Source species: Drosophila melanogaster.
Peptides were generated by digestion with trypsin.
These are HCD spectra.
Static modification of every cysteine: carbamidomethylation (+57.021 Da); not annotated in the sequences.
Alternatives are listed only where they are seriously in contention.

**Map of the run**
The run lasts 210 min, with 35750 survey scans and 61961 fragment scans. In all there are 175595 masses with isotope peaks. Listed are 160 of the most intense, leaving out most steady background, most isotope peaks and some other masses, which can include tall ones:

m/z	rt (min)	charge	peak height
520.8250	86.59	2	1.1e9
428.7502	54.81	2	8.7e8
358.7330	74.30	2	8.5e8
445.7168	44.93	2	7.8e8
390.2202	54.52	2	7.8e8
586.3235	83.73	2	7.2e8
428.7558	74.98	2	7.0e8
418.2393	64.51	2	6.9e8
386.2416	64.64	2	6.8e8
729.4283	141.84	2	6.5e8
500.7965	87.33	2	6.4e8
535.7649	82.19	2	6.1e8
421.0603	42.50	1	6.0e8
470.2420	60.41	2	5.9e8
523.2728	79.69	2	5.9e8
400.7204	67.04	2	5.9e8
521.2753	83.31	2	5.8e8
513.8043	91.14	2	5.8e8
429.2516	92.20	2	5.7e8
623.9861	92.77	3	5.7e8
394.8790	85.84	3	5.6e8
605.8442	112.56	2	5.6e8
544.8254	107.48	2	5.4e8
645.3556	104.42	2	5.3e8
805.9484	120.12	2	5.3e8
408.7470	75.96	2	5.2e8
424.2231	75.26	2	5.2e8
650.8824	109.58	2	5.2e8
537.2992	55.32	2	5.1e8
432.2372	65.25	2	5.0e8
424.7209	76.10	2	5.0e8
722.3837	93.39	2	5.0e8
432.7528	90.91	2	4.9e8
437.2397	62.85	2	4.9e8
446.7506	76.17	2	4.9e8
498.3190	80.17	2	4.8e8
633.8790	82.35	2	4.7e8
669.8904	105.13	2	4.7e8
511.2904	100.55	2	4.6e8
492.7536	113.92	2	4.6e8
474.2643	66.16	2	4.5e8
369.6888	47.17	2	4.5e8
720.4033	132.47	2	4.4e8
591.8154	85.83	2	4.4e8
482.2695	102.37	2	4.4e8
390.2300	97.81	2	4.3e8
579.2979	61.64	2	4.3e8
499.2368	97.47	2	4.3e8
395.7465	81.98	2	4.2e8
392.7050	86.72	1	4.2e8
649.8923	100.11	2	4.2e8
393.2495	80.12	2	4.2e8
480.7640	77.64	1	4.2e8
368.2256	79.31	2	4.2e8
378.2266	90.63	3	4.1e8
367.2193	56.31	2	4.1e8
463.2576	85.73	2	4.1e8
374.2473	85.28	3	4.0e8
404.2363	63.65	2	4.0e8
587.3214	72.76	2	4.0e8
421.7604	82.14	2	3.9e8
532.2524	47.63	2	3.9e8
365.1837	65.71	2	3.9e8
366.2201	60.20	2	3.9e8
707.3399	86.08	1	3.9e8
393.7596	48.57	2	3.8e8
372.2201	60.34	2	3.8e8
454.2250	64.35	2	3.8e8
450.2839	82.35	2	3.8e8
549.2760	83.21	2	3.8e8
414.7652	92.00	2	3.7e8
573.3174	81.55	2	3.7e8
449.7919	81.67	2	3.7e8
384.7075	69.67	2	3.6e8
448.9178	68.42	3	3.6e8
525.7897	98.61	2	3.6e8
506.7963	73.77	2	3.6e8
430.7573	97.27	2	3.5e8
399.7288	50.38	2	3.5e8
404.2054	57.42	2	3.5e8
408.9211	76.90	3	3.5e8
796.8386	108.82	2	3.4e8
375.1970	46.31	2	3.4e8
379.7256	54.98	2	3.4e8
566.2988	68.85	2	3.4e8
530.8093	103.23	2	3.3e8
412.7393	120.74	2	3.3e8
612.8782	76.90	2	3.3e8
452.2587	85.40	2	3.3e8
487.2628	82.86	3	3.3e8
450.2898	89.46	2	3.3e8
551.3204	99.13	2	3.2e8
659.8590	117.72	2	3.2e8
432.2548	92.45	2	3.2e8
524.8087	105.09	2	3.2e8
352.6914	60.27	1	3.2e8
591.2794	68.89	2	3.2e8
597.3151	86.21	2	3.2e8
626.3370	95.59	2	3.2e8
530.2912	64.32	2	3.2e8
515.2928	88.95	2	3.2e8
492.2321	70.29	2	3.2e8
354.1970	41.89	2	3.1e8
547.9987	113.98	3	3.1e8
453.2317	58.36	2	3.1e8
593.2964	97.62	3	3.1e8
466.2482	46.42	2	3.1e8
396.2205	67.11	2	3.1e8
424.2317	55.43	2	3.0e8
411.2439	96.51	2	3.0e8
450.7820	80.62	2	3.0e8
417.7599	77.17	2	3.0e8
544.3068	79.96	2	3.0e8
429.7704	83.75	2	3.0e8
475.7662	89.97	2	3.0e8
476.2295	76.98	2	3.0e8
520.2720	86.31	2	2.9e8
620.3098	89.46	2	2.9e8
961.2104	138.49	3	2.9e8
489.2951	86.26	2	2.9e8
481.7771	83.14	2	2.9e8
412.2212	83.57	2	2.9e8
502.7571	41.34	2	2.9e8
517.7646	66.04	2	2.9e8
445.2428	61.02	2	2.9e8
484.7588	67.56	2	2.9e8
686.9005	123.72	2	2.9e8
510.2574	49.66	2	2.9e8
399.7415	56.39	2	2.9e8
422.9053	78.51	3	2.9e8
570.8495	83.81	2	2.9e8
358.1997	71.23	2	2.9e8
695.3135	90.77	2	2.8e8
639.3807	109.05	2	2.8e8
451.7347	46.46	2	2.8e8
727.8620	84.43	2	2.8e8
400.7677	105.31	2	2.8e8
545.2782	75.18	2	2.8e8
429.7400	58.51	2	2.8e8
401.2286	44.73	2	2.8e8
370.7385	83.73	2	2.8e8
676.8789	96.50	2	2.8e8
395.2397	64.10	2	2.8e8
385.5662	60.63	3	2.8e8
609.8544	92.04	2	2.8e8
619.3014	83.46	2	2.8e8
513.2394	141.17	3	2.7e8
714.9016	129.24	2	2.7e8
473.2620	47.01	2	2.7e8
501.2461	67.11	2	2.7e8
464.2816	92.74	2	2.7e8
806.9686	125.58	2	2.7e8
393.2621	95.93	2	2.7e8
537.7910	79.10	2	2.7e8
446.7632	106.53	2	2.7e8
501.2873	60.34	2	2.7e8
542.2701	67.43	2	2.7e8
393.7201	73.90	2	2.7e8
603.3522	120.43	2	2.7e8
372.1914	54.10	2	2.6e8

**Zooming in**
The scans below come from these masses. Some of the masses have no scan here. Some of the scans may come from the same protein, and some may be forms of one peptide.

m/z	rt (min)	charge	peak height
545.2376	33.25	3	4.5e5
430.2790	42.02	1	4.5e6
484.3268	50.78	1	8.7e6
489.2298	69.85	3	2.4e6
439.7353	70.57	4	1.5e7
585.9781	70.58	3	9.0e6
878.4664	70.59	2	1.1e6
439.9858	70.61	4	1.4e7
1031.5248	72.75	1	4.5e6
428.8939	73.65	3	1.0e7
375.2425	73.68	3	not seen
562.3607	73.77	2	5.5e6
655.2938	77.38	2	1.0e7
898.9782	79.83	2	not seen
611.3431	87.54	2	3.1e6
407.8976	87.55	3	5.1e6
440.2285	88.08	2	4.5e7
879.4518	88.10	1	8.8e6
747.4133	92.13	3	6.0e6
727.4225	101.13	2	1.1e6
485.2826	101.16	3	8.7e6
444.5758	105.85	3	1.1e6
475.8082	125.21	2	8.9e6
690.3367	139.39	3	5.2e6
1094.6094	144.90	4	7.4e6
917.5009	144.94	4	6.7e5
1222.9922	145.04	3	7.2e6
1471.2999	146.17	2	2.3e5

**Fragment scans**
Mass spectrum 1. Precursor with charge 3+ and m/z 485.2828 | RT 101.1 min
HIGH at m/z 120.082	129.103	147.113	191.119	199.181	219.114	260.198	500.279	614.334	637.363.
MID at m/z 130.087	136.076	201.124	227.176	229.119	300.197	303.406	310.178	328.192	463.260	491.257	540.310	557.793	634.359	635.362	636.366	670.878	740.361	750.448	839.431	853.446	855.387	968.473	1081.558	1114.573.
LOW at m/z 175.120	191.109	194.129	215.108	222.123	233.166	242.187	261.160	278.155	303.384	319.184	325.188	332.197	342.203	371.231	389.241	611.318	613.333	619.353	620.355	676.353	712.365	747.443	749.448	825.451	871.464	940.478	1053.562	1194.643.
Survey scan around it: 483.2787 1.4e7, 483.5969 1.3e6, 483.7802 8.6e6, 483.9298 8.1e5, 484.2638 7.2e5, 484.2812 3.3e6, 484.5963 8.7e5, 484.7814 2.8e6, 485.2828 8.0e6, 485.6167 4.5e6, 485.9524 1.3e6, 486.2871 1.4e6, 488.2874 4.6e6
Peak labels:
* 147.113 = y1 +K
* 260.198 = y2 +L
* 389.241 = y3 +E
* 500.279 = y8 2+
* 1114.573 = y9 +D
* 557.793 = y9 2+
* 614.334 = y10 2+ +I
* 670.878 = y11 2+ +L
* 227.176 = b2 +LL
* 1194.643 = b10
* 129.103 = y1-H2O
* 130.087 = y1-NH3
* 242.187 = y2-H2O
* 371.231 = y3-H2O
* 199.181 = a2
* 342.203 = internal LID
Peptide call: LLIDVREPEELK 99%
Source protein: Uncharacterized protein, isoform C (BcDNA:RE30346, Q9VCD9)

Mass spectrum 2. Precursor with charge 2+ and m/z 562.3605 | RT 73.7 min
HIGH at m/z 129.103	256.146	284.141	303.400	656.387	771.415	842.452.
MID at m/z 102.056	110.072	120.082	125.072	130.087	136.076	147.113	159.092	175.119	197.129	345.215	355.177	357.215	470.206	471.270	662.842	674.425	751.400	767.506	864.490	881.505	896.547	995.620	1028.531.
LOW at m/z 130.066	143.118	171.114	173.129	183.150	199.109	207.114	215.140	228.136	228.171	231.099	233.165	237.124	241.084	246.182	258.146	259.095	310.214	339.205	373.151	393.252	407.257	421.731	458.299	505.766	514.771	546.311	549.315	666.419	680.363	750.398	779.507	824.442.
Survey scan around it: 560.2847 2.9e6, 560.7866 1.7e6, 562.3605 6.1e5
Peak labels:
* 147.113 = y1 +K
* 345.215 = y3 +PT
* 458.299 = y4 +L
* 767.506 = y7 +PVI
* 896.547 = y8 +E
* 995.620 = y9 +V
* 228.171 = b2 +KV
* 357.215 = b3 +E
* 666.419 = b6 +PVI
* 779.507 = b7 +L
* 129.103 = y1-H2O
* 130.087 = y1-NH3
* 339.205 = b3-H2O
* 102.056 = immonium E
Peptide call: KVEPVILPTK 99%
Source protein: Mitochondrial ribosomal protein S34 (mRpS34, Q9VV39)

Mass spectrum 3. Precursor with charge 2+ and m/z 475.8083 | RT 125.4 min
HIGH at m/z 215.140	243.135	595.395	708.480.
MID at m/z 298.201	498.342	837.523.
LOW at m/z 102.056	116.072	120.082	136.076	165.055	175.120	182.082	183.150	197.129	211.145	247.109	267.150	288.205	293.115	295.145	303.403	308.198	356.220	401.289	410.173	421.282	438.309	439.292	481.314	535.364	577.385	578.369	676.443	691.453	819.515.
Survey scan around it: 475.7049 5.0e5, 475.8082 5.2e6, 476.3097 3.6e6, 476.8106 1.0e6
Peak labels:
* 175.120 = y1 +R
* 288.205 = y2 +L
* 401.289 = y3 +L
* 498.342 = y4 +P
* 595.395 = y5 +P
* 298.201 = y5 2+
* 708.480 = y6 +L
* 837.523 = y7 +E
* 243.135 = b2 +IE
* 356.220 = b3 +L
* 481.314 = y4-NH3
* 578.369 = y5-NH3
* 691.453 = y6-NH3
* 819.515 = y7-H2O
* 215.140 = a2
* 183.150 = internal LP-CO
* 211.145 = internal LP
* 308.198 = internal LPP
* 421.282 = internal LPPL
* 102.056 = immonium E
Peptide call: IELPPLLR 99%
Source protein: Mitochondrial ribosomal protein S34 (mRpS34, Q9VV39)

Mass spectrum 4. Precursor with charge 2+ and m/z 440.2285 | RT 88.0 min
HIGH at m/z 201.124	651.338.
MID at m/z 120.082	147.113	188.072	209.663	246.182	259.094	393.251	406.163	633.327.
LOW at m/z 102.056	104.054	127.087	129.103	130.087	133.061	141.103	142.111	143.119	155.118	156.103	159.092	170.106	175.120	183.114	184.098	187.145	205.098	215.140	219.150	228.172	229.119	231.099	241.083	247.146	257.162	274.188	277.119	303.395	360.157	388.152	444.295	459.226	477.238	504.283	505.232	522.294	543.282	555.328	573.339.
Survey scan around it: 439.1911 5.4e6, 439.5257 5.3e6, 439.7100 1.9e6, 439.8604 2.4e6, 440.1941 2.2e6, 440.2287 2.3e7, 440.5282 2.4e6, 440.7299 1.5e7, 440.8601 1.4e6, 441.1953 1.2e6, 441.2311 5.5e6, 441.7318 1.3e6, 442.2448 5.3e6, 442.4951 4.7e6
Peak labels:
* 147.113 = y1 +K
* 246.182 = y2 +V
* 393.251 = y3 +F
* 522.294 = y4 +E
* 651.338 = y5 +E
* 229.119 = b2 +DI
* 129.103 = y1-H2O
* 130.087 = y1-NH3
* 228.172 = y2-H2O
* 504.283 = y4-H2O
* 633.327 = y5-H2O
* 201.124 = a2
* 219.150 = internal FV-CO
* 231.099 = internal EE-CO
* 241.083 = internal EE-H2O
* 247.146 = internal FV
* 259.094 = internal EE
* 277.119 = internal EF
* 388.152 = internal EEF-H2O
* 406.163 = internal EEF
* 505.232 = internal EEFV
* 102.056 = immonium E
* 120.082 = immonium F
Peptide call: DIEEFVK 99%
Source protein: Persulfide dioxygenase ETHE1, mitochondrial (CG30022;CG30023, Q86PD3)

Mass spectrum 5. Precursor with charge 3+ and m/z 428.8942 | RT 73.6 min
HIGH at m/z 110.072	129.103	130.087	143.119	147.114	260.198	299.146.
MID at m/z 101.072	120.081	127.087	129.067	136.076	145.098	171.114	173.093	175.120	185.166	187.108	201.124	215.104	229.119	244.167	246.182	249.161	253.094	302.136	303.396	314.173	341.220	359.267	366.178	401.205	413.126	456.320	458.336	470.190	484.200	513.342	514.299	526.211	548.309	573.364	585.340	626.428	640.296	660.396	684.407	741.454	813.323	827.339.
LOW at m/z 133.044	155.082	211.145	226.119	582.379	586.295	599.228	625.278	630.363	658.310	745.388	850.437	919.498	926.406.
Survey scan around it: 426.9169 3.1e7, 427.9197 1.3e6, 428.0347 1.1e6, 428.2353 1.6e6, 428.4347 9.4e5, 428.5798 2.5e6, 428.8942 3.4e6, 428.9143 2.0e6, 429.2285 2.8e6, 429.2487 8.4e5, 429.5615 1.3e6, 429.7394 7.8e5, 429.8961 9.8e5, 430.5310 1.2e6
Peak labels:
* 147.114 = y1 +K
* 260.198 = y2 +I
* 359.267 = y3 +V
* 458.336 = y4 +V
* 573.364 = y5 +D
* 660.396 = y6 +S
* 919.498 = y8 +CV
* 586.295 = y10 2+ +DH
* 229.119 = b2 +LD
* 366.178 = b3 +H
* 526.211 = b4 +C
* 625.278 = b5 +V
* 827.339 = b7 +SD
* 926.406 = b8 +V
* 129.103 = y1-H2O
* 130.087 = y1-NH3
* 741.454 = y7-H2O
* 201.124 = a2
* 302.136 = internal VSD
* 314.173 = internal DVV
* 401.205 = internal VSDV
* 413.126 = internal DHC
* 484.200 = internal HCVS
* 110.072 = immonium H
* 133.044 = immonium C(cam)
Peptide call: LDHCVSDVVIK 75% or another sequence or form 25%

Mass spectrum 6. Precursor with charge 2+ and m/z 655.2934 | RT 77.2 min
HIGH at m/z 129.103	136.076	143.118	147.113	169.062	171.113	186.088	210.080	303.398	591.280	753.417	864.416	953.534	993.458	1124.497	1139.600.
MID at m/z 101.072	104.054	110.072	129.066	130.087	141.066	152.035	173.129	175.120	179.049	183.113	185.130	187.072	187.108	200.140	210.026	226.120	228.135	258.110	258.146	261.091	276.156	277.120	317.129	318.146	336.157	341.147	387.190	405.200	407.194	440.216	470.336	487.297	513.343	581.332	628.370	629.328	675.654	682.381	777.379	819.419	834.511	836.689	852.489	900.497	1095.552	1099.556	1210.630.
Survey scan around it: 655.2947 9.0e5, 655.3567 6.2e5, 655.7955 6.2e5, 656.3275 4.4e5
Peak labels:
* 147.113 = y1 +K
* 276.156 = y2 +E
* 405.200 = y3 +E
* 591.280 = y4 +W
* 777.379 = y6 +SV
* 864.416 = y7 +S
* 993.458 = y8 +E
* 1124.497 = y9 +M
* 186.088 = b2 +GQ
* 317.129 = b3 +M
* 129.103 = y1-H2O
* 130.087 = y1-NH3
* 258.146 = y2-H2O
* 387.190 = y3-H2O
* 169.062 = b2-NH3
* 101.072 = immonium Q
* 104.054 = immonium M
Peptide call: GQMESSVWEEK 99%
Source protein: Persulfide dioxygenase ETHE1, mitochondrial (CG30022;CG30023, Q86PD3)

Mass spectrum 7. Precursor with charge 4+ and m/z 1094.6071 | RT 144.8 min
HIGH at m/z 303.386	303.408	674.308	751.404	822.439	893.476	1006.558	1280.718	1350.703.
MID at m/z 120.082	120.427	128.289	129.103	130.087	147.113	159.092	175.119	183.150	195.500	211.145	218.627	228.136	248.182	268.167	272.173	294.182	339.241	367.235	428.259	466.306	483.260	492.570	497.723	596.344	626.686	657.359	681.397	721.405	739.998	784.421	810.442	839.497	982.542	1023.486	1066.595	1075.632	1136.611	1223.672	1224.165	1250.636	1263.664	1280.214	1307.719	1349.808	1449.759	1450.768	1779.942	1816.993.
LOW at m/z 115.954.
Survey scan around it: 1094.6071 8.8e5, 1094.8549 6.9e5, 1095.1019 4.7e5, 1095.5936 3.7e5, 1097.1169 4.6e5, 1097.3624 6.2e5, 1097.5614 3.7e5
Peak labels:
* 147.113 = y1 +K
* 294.182 = y2 +F
* 268.167 = y4 2+ +QL
* 751.404 = y6 +SE
* 822.439 = y7 +A
* 893.476 = y8 +A
* 1006.558 = y9 +L
* 1263.664 = y11 +QE
* 1350.703 = y12 +S
* 1449.759 = y13 +V
* 839.497 = b7
* 1307.719 = b11
* 982.542 = b17 2+
* 1066.595 = b19 2+ +PA
* 1223.672 = b22 2+ +SIN
* 1280.214 = b23 2+ +I
* 1280.718 = b36 3+
* 129.103 = y1-H2O
* 130.087 = y1-NH3
* 183.150 = internal IP-CO
* 211.145 = internal IP
* 228.136 = internal IN
* 367.235 = internal PLGV
* 466.306 = internal PLGVV
* 483.260 = internal PASIN
* 596.344 = internal PASINI
* 120.082 = immonium F
* 1224.165 = b22 2+ isotope
* 1450.768 = y13 isotope
Peptide call: LLIDVREPEELKETGQIPASINIPLGVVSQELAASEQLFK with an M+1 precursor 85% or another sequence or form 15%
Source protein: Uncharacterized protein, isoform C (BcDNA:RE30346, Q9VCD9)

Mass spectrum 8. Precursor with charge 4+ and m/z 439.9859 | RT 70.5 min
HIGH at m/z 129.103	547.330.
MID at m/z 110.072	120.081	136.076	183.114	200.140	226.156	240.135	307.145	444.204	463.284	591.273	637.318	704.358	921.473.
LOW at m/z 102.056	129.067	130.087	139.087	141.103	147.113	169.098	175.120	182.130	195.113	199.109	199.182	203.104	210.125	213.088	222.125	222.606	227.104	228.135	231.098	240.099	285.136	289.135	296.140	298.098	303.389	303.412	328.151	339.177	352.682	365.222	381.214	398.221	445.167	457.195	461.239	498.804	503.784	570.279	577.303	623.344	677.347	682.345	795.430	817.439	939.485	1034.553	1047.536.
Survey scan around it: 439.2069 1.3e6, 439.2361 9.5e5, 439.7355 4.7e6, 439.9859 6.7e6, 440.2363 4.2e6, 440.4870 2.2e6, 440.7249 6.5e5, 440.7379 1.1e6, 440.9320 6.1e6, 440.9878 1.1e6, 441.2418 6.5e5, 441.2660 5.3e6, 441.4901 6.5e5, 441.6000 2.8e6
Peak labels:
* 147.113 = y1 +K
* 307.145 = y2 +C
* 444.204 = y3 +H
* 222.606 = y3 2+
* 591.273 = y4 +F
* 296.140 = y4 2+
* 704.358 = y5 +I
* 352.682 = y5 2+
* 817.439 = y6 +I
* 1047.536 = y8 +TE
* 637.318 = y10 2+ +PE
* 939.485 = b8
* 129.103 = y1-H2O
* 130.087 = y1-NH3
* 289.135 = y2-H2O
* 240.135 = b2-H2O
* 169.098 = b3-H2O 2+
* 921.473 = b8-H2O
* 461.239 = b8-H2O 2+
* 1034.553 = b9-H2O
* 102.056 = a1
* 328.151 = internal PET
* 398.221 = internal IFH
* 445.167 = internal FHC
* 457.195 = internal PETE
* 570.279 = internal PETEI
* 682.345 = internal PKPETE
* 110.072 = immonium H
* 120.081 = immonium F
Peptide call: EKPKPETEIIFHCK with an M+1 precursor 99%
Source protein: Uncharacterized protein, isoform C (BcDNA:RE30346, Q9VCD9)

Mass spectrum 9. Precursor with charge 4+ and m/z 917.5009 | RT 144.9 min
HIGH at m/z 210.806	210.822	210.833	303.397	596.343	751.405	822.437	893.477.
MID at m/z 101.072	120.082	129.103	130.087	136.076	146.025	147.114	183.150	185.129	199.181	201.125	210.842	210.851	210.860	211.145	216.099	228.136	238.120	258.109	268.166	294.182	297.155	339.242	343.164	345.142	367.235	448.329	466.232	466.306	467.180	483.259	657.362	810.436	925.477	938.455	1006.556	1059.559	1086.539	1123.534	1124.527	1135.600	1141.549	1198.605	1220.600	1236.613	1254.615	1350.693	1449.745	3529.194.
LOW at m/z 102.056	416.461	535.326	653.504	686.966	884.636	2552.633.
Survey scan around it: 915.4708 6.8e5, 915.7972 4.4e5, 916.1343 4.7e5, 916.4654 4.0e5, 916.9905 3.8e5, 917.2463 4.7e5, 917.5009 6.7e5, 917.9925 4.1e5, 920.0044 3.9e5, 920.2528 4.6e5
Peak labels:
* 147.114 = y1 +K
* 294.182 = y2 +F
* 535.326 = y4 +QL
* 268.166 = y4 2+
* 751.405 = y6 +SE
* 822.437 = y7 +A
* 893.477 = y8 +A
* 1006.556 = y9 +L
* 1135.600 = y10 +E
* 1350.693 = y12 +SQ
* 1449.745 = y13 +V
* 1141.549 = b10
* 1254.615 = b11 +I
* 925.477 = b17 2+
* 129.103 = y1-H2O
* 130.087 = y1-NH3
* 467.180 = b4-H2O
* 938.455 = b8-H2O
* 1123.534 = b10-H2O
* 1124.527 = b10-NH3
* 1236.613 = b11-H2O
* 102.056 = a1
* 345.142 = internal SQE
* 367.235 = internal PLGV
* 466.306 = internal PLGVV
* 483.259 = internal PASIN
* 596.343 = internal PASINI
* 101.072 = immonium Q
* 120.082 = immonium F
Peptide call: EPEELKETGQIPASINIPLGVVSQELAASEQLFK with an M+2 precursor 85% or another sequence or form 15%
Source protein: Uncharacterized protein, isoform C (BcDNA:RE30346, Q9VCD9)

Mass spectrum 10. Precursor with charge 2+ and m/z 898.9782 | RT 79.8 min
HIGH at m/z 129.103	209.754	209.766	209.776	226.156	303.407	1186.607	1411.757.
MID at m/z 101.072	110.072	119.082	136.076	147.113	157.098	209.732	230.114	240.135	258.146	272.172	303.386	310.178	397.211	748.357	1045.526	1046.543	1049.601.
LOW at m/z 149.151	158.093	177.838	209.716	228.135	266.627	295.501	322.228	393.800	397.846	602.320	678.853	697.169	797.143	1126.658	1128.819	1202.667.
Peak labels:
* 147.113 = y1 +K
* 310.178 = y2 +Y
* 397.211 = y3 +S
* 748.357 = y6 +YST
* 1186.607 = y10
* 1411.757 = y12 +PK
* 157.098 = b2 +GV
* 258.146 = b3 +T
* 1049.601 = b10
* 240.135 = b3-H2O
* 129.103 = a2
* 602.320 = internal PVEIY
* 101.072 = immonium Q
* 136.076 = immonium Y
Peptide call: GVTQPKPVEIYSTSYK 99%
Source protein: Mitochondrial ribosomal protein S34 (mRpS34, Q9VV39)

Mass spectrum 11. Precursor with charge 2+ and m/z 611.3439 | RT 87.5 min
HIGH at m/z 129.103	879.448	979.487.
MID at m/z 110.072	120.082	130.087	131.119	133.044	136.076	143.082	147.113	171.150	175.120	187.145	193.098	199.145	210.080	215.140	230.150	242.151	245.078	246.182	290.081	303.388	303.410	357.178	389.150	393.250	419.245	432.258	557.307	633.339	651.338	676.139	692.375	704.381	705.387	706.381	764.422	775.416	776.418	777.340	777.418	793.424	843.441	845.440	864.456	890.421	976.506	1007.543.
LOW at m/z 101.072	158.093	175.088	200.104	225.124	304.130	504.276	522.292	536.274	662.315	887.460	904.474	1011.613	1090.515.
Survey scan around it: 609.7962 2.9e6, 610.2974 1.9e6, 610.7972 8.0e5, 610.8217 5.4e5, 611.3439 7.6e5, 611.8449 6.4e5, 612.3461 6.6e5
Compared with scan 4, this peptide measures about 342.23 Da heavier. Shared peaks include scan 4's y1, y2, y3, y4 and y5.
Peak labels:
* 147.113 = y1 +K
* 246.182 = y2 +V
* 393.250 = y3 +F
* 522.292 = y4 +E
* 651.338 = y5 +E
* 764.422 = y6 +I
* 879.448 = y7 +D
* 1007.543 = y8 +K
* 504.276 = y8 2+
* 215.140 = b2 +LT
* 976.506 = b8
* 129.103 = y1-H2O
* 130.087 = y1-NH3
* 187.145 = a2
* 120.082 = immonium F
Peptide call: LTKDIEEFVK 99%
Source protein: Persulfide dioxygenase ETHE1, mitochondrial (CG30022;CG30023, Q86PD3)
Further peaks fit a co-eluting peptide: EDAQAAVDLMR [z=2] - y1 175.120, b2 245.078, y3 419.245, y5 633.339, y6 704.381, y7 775.416

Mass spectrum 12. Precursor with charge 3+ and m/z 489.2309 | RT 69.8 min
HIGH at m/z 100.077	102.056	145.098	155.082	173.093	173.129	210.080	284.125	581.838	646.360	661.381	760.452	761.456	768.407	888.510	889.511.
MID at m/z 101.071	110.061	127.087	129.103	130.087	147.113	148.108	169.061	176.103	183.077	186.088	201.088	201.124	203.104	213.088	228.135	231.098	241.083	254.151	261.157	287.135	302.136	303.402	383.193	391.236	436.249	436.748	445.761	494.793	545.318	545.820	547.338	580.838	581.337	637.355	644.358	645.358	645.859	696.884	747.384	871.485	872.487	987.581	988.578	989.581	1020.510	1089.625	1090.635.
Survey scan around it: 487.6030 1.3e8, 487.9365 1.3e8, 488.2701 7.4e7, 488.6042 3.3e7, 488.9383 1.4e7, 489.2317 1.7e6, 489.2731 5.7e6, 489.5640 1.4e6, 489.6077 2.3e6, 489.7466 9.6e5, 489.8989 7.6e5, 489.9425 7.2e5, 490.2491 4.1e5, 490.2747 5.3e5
Relative to scan 6, the neutral mass is about 156.10 Da heavier. Recurring here: that scan's b2. Moved by the same mass: scan 6's y4 to 747.384 (y5 here), y7 to 1020.510 (y8 here).
Peak labels:
* 747.384 = y5
* 1020.510 = y8 +SSV
* 186.088 = b2 +GQ
* 169.061 = b2-NH3
* 101.071 = immonium Q
* 102.056 = immonium E
Peptide call: GQMESSVWEEKR 90%
Source protein: Persulfide dioxygenase ETHE1, mitochondrial (CG30022;CG30023, Q86PD3)

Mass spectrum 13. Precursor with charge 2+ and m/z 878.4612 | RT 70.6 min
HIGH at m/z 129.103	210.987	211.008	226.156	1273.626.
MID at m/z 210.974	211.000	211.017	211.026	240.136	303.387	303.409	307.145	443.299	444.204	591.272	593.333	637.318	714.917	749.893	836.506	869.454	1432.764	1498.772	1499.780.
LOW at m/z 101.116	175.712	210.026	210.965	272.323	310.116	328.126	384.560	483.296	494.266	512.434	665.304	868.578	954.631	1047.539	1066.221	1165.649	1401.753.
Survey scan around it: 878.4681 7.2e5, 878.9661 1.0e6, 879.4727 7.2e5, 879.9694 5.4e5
Peak labels:
* 307.145 = y2 +CK
* 444.204 = y3 +H
* 591.272 = y4 +F
* 1047.539 = y8
* 1273.626 = y10 +PE
* 637.318 = y10 2+
* 1498.772 = y12 +PK
* 749.893 = y12 2+
* 483.296 = b4
* 1165.649 = b10
* 129.103 = y1-H2O
* 240.136 = b2-H2O
* 1432.764 = b12-NH3
* 869.454 = precursor-H2O 2+
* 1499.780 = y12 isotope
Peptide call: EKPKPETEIIFHCK 90%
Source protein: Uncharacterized protein, isoform C (BcDNA:RE30346, Q9VCD9)

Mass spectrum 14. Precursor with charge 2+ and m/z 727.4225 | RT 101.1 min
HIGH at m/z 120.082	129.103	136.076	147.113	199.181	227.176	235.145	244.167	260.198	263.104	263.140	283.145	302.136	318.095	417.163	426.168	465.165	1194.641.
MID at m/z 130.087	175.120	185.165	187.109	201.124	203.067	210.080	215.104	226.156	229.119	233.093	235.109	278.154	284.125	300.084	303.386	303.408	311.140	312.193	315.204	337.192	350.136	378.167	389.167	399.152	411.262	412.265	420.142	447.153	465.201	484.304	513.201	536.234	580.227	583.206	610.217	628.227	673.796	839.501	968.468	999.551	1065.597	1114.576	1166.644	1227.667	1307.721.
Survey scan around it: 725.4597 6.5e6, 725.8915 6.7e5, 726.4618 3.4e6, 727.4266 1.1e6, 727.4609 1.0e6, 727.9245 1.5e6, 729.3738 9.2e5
Same neutral mass as scan 1, in a different charge state and at about the same time. The peaks in common include scan 1's b2, b10, y1, y2 and y9.
Peak labels:
* 147.113 = y1 +K
* 260.198 = y2 +L
* 999.551 = y8
* 1114.576 = y9 +D
* 1227.667 = y10 +I
* 227.176 = b2 +LL
* 839.501 = b7
* 1065.597 = b9 +PE
* 1194.641 = b10 +E
* 1307.721 = b11 +L
* 129.103 = y1-H2O
* 130.087 = y1-NH3
* 199.181 = a2
* 1166.644 = a10
Peptide call: LLIDVREPEELK 99%
Source protein: Uncharacterized protein, isoform C (BcDNA:RE30346, Q9VCD9)

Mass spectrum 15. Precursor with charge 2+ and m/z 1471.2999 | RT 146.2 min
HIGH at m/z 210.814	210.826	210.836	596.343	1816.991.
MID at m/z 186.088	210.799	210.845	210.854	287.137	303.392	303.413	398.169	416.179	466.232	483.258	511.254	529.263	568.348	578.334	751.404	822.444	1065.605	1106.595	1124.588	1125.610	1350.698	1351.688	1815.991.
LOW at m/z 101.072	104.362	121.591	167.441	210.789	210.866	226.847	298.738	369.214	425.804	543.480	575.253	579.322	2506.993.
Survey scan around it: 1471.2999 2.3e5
Peak labels:
* 751.404 = y6
* 822.444 = y7 +A
* 1350.698 = y12
* 1815.991 = y17
* 416.179 = b4
* 529.263 = b5 +I
* 1124.588 = b11
* 398.169 = b4-H2O
* 511.254 = b5-H2O
* 1106.595 = b11-H2O
* 287.137 = internal TGQ
* 369.214 = internal IPAS
* 483.258 = internal PASIN
* 596.343 = internal PASINI
* 101.072 = immonium Q
* 1816.991 = y17 isotope
Peptide call: ETGQIPASINIPLGVVSQELAASEQLFK with an M+2 precursor 55% or another sequence or form 45%
Source protein: Uncharacterized protein, isoform C (BcDNA:RE30346, Q9VCD9), if the peptide is right

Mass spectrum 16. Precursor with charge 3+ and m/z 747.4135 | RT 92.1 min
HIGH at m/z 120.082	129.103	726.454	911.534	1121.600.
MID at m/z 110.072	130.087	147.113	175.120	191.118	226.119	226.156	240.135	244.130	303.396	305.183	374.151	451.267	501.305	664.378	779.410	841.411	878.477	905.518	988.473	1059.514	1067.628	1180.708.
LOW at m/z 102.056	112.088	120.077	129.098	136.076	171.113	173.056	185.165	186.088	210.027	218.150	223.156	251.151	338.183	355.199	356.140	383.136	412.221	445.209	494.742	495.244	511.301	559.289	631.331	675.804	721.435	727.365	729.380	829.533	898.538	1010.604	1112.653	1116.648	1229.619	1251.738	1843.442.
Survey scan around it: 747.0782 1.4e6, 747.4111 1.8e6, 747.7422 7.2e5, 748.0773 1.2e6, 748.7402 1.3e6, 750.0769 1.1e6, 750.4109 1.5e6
Peak labels:
* 147.113 = y1 +K
* 218.150 = y2 +A
* 305.183 = y3 +S
* 501.305 = y5 +PV
* 726.454 = y7 +PK
* 911.534 = y9 +GQ
* 1010.604 = y10 +V
* 1067.628 = y11 +G
* 1180.708 = y12 +L
* 1251.738 = y13 +A
* 905.518 = y18 2+
* 173.056 = b2 +DG
* 727.365 = b7
* 841.411 = b8 +N
* 988.473 = b9 +F
* 494.742 = b9 2+
* 1059.514 = b10 +A
* 1229.619 = b12 +LG
* 129.103 = y1-H2O
* 130.087 = y1-NH3
* 171.113 = internal LG
* 186.088 = internal GQ
* 226.119 = internal QP
* 226.156 = internal KP
* 355.199 = internal EKP
* 412.221 = internal GEKP
* 451.267 = internal QPKP
* 559.289 = internal PTVNF
* 102.056 = immonium E
* 120.082 = immonium F
* 495.244 = b9 2+ isotope
Peptide call: DGEKPTVNFALGVGQPKPVSAK with an M+1 precursor 99%
Source protein: Mitochondrial ribosomal protein S34 (mRpS34, Q9VV39)

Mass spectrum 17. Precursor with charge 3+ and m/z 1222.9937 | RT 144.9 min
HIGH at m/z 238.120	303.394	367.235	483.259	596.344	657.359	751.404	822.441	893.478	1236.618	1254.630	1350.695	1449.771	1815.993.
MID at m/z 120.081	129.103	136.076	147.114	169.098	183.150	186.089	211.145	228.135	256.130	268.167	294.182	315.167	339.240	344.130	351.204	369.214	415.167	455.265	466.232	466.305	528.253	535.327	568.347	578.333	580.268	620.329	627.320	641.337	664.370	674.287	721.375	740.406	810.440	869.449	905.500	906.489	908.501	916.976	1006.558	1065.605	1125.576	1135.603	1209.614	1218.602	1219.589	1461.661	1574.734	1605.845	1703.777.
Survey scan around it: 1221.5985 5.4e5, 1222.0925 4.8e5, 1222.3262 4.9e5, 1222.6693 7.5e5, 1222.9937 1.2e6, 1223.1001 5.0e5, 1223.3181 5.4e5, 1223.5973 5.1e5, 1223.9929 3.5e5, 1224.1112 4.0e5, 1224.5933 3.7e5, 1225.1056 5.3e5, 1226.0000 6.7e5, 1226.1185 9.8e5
Peak labels:
* 147.114 = y1 +K
* 294.182 = y2 +F
* 535.327 = y4 +QL
* 268.167 = y4 2+
* 664.370 = y5 +E
* 751.404 = y6 +S
* 822.441 = y7 +A
* 893.478 = y8 +A
* 1006.558 = y9 +L
* 1135.603 = y10 +E
* 1350.695 = y12 +SQ
* 1449.771 = y13 +V
* 1605.845 = y15 +GV
* 1815.993 = y17 +PL
* 908.501 = y17 2+
* 1254.630 = b11
* 129.103 = y1-H2O
* 580.268 = b5-H2O
* 1236.618 = b11-H2O
* 916.976 = b17-NH3 2+
* 238.120 = internal PAS-H2O
* 256.130 = internal PAS
* 315.167 = internal SIN
* 367.235 = internal PLGV
* 369.214 = internal IPAS
* 466.305 = internal PLGVV
* 483.259 = internal PASIN
* 596.344 = internal PASINI
* 120.081 = immonium F
Peptide call: EPEELKETGQIPASINIPLGVVSQELAASEQLFK with an M+2 precursor 85% or EPEELKETGQIPASIN[Deamidated]IPLGVVSQELAASEQLFK with an M+1 precursor 5%
Either deamidation, or the instrument picked a heavier isotope.
Source protein: Uncharacterized protein, isoform C (BcDNA:RE30346, Q9VCD9)

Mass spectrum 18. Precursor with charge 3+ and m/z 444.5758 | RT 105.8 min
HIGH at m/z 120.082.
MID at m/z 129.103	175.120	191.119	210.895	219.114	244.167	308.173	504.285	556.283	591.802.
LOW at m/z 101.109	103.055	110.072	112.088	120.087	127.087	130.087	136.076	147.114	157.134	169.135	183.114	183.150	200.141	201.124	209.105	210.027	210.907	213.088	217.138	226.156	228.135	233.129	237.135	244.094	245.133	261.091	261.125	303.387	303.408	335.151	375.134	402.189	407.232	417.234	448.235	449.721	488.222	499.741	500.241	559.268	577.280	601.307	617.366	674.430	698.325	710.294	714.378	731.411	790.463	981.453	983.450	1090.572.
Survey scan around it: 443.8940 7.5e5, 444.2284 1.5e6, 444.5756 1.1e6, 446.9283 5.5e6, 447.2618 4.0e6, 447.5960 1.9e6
Peak labels:
* 147.114 = y1 +K
* 244.167 = y2 +P
* 407.232 = y3 +Y
* 504.285 = y4 +P
* 617.366 = y5 +L
* 731.411 = y6 +N
* 245.133 = b2 +IM
* 488.222 = b4 +EN
* 601.307 = b5 +L
* 129.103 = y1-H2O
* 130.087 = y1-NH3
* 226.156 = y2-H2O
* 698.325 = b6-NH3
* 217.138 = a2
* 101.109 = immonium K
* 136.076 = immonium Y
Peptide call: IMENLNLPYPK 99%
Source protein: Persulfide dioxygenase ETHE1, mitochondrial (CG30022;CG30023, Q86PD3)

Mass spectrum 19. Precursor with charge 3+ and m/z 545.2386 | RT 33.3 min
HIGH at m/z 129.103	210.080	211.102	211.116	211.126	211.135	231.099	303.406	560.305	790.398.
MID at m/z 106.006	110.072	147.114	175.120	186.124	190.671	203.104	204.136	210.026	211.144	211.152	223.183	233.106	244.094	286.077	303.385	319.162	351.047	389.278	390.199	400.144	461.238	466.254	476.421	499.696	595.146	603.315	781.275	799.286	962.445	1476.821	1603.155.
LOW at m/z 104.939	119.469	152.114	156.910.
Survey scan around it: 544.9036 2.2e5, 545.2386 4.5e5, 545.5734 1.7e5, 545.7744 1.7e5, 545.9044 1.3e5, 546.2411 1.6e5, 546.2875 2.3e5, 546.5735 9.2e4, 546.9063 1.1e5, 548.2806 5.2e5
Peak labels: no assignments
Peptide call: unassigned

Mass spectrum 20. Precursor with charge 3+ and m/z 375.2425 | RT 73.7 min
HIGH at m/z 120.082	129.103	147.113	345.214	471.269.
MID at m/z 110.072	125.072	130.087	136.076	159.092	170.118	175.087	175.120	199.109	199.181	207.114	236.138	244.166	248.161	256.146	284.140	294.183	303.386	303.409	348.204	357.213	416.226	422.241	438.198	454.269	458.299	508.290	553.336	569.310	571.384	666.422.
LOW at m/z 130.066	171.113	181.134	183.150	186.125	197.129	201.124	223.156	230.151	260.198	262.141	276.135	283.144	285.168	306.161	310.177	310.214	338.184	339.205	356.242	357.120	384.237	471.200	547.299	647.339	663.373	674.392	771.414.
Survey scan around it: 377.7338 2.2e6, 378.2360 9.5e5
Same neutral mass as scan 2, in a different charge state and at about the same time. Shared peaks include scan 2's b3, b6, y1, y3 and y4.
Peak labels:
* 147.113 = y1 +K
* 248.161 = y2 +T
* 345.214 = y3 +P
* 458.299 = y4 +L
* 571.384 = y5 +I
* 357.213 = b3 +KVE
* 454.269 = b4 +P
* 553.336 = b5 +V
* 666.422 = b6 +I
* 129.103 = y1-H2O
* 130.087 = y1-NH3
* 230.151 = y2-H2O
* 339.205 = b3-H2O
* 310.214 = internal PVI
Peptide call: KVEPVILPTK 99%
Source protein: Mitochondrial ribosomal protein S34 (mRpS34, Q9VV39)

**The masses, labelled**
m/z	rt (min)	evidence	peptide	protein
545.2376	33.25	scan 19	unknown	-
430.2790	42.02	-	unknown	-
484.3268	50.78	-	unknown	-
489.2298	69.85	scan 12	GQMESSVWEEKR	Persulfide dioxygenase ETHE1, mitochondrial (Q86PD3)
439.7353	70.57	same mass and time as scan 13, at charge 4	EKPKPETEIIFHCK	Uncharacterized protein, isoform C (Q9VCD9)
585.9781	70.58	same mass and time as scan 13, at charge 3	EKPKPETEIIFHCK	Uncharacterized protein, isoform C (Q9VCD9)
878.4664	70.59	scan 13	EKPKPETEIIFHCK	Uncharacterized protein, isoform C (Q9VCD9)
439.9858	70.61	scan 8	EKPKPETEIIFHCK with an M+1 precursor	Uncharacterized protein, isoform C (Q9VCD9)
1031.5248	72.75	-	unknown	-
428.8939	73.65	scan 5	LDHCVSDVVIK (uncertain)	-
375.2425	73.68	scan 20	KVEPVILPTK	mRpS34
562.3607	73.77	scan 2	KVEPVILPTK	mRpS34
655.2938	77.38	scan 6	GQMESSVWEEK	Persulfide dioxygenase ETHE1, mitochondrial (Q86PD3)
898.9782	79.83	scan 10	GVTQPKPVEIYSTSYK	mRpS34
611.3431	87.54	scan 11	LTKDIEEFVK	Persulfide dioxygenase ETHE1, mitochondrial (Q86PD3)
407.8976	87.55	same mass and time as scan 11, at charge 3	LTKDIEEFVK	Persulfide dioxygenase ETHE1, mitochondrial (Q86PD3)
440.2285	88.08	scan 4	DIEEFVK	Persulfide dioxygenase ETHE1, mitochondrial (Q86PD3)
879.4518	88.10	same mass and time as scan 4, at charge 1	DIEEFVK	Persulfide dioxygenase ETHE1, mitochondrial (Q86PD3)
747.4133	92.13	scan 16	DGEKPTVNFALGVGQPKPVSAK with an M+1 precursor	mRpS34
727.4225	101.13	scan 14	LLIDVREPEELK	Uncharacterized protein, isoform C (Q9VCD9)
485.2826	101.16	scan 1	LLIDVREPEELK	Uncharacterized protein, isoform C (Q9VCD9)
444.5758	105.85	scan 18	IMENLNLPYPK	Persulfide dioxygenase ETHE1, mitochondrial (Q86PD3)
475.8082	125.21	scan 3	IELPPLLR	mRpS34
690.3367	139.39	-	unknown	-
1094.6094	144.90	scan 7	LLIDVREPEELKETGQIPASINIPLGVVSQELAASEQLFK with an M+1 precursor	Uncharacterized protein, isoform C (Q9VCD9)
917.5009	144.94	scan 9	EPEELKETGQIPASINIPLGVVSQELAASEQLFK with an M+2 precursor	Uncharacterized protein, isoform C (Q9VCD9)
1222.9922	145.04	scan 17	EPEELKETGQIPASINIPLGVVSQELAASEQLFK with an M+2 precursor	Uncharacterized protein, isoform C (Q9VCD9)
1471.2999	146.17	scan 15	ETGQIPASINIPLGVVSQELAASEQLFK with an M+2 precursor (uncertain)	Uncharacterized protein, isoform C (Q9VCD9), if the peptide is right

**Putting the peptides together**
- Scans 1, 7, 8, 9, 13, 14 and 17: 4 peptides of Uncharacterized protein, isoform C (BcDNA:RE30346, Q9VCD9). These scans cover residues 58-97 and 103-116 of its 154 residues. Scan 15 may belong here too.
- Scans 2, 3, 10, 16 and 20: 4 peptides of Mitochondrial ribosomal protein S34 (mRpS34, Q9VV39). These scans cover residues 78-93, 113-130 and 161-182 of its 188 residues.
- Scans 4, 6, 11, 12 and 18: 5 peptides of Persulfide dioxygenase ETHE1, mitochondrial (CG30022;CG30023, Q86PD3). These scans cover residues 223-234 and 239-259 of its 279 residues.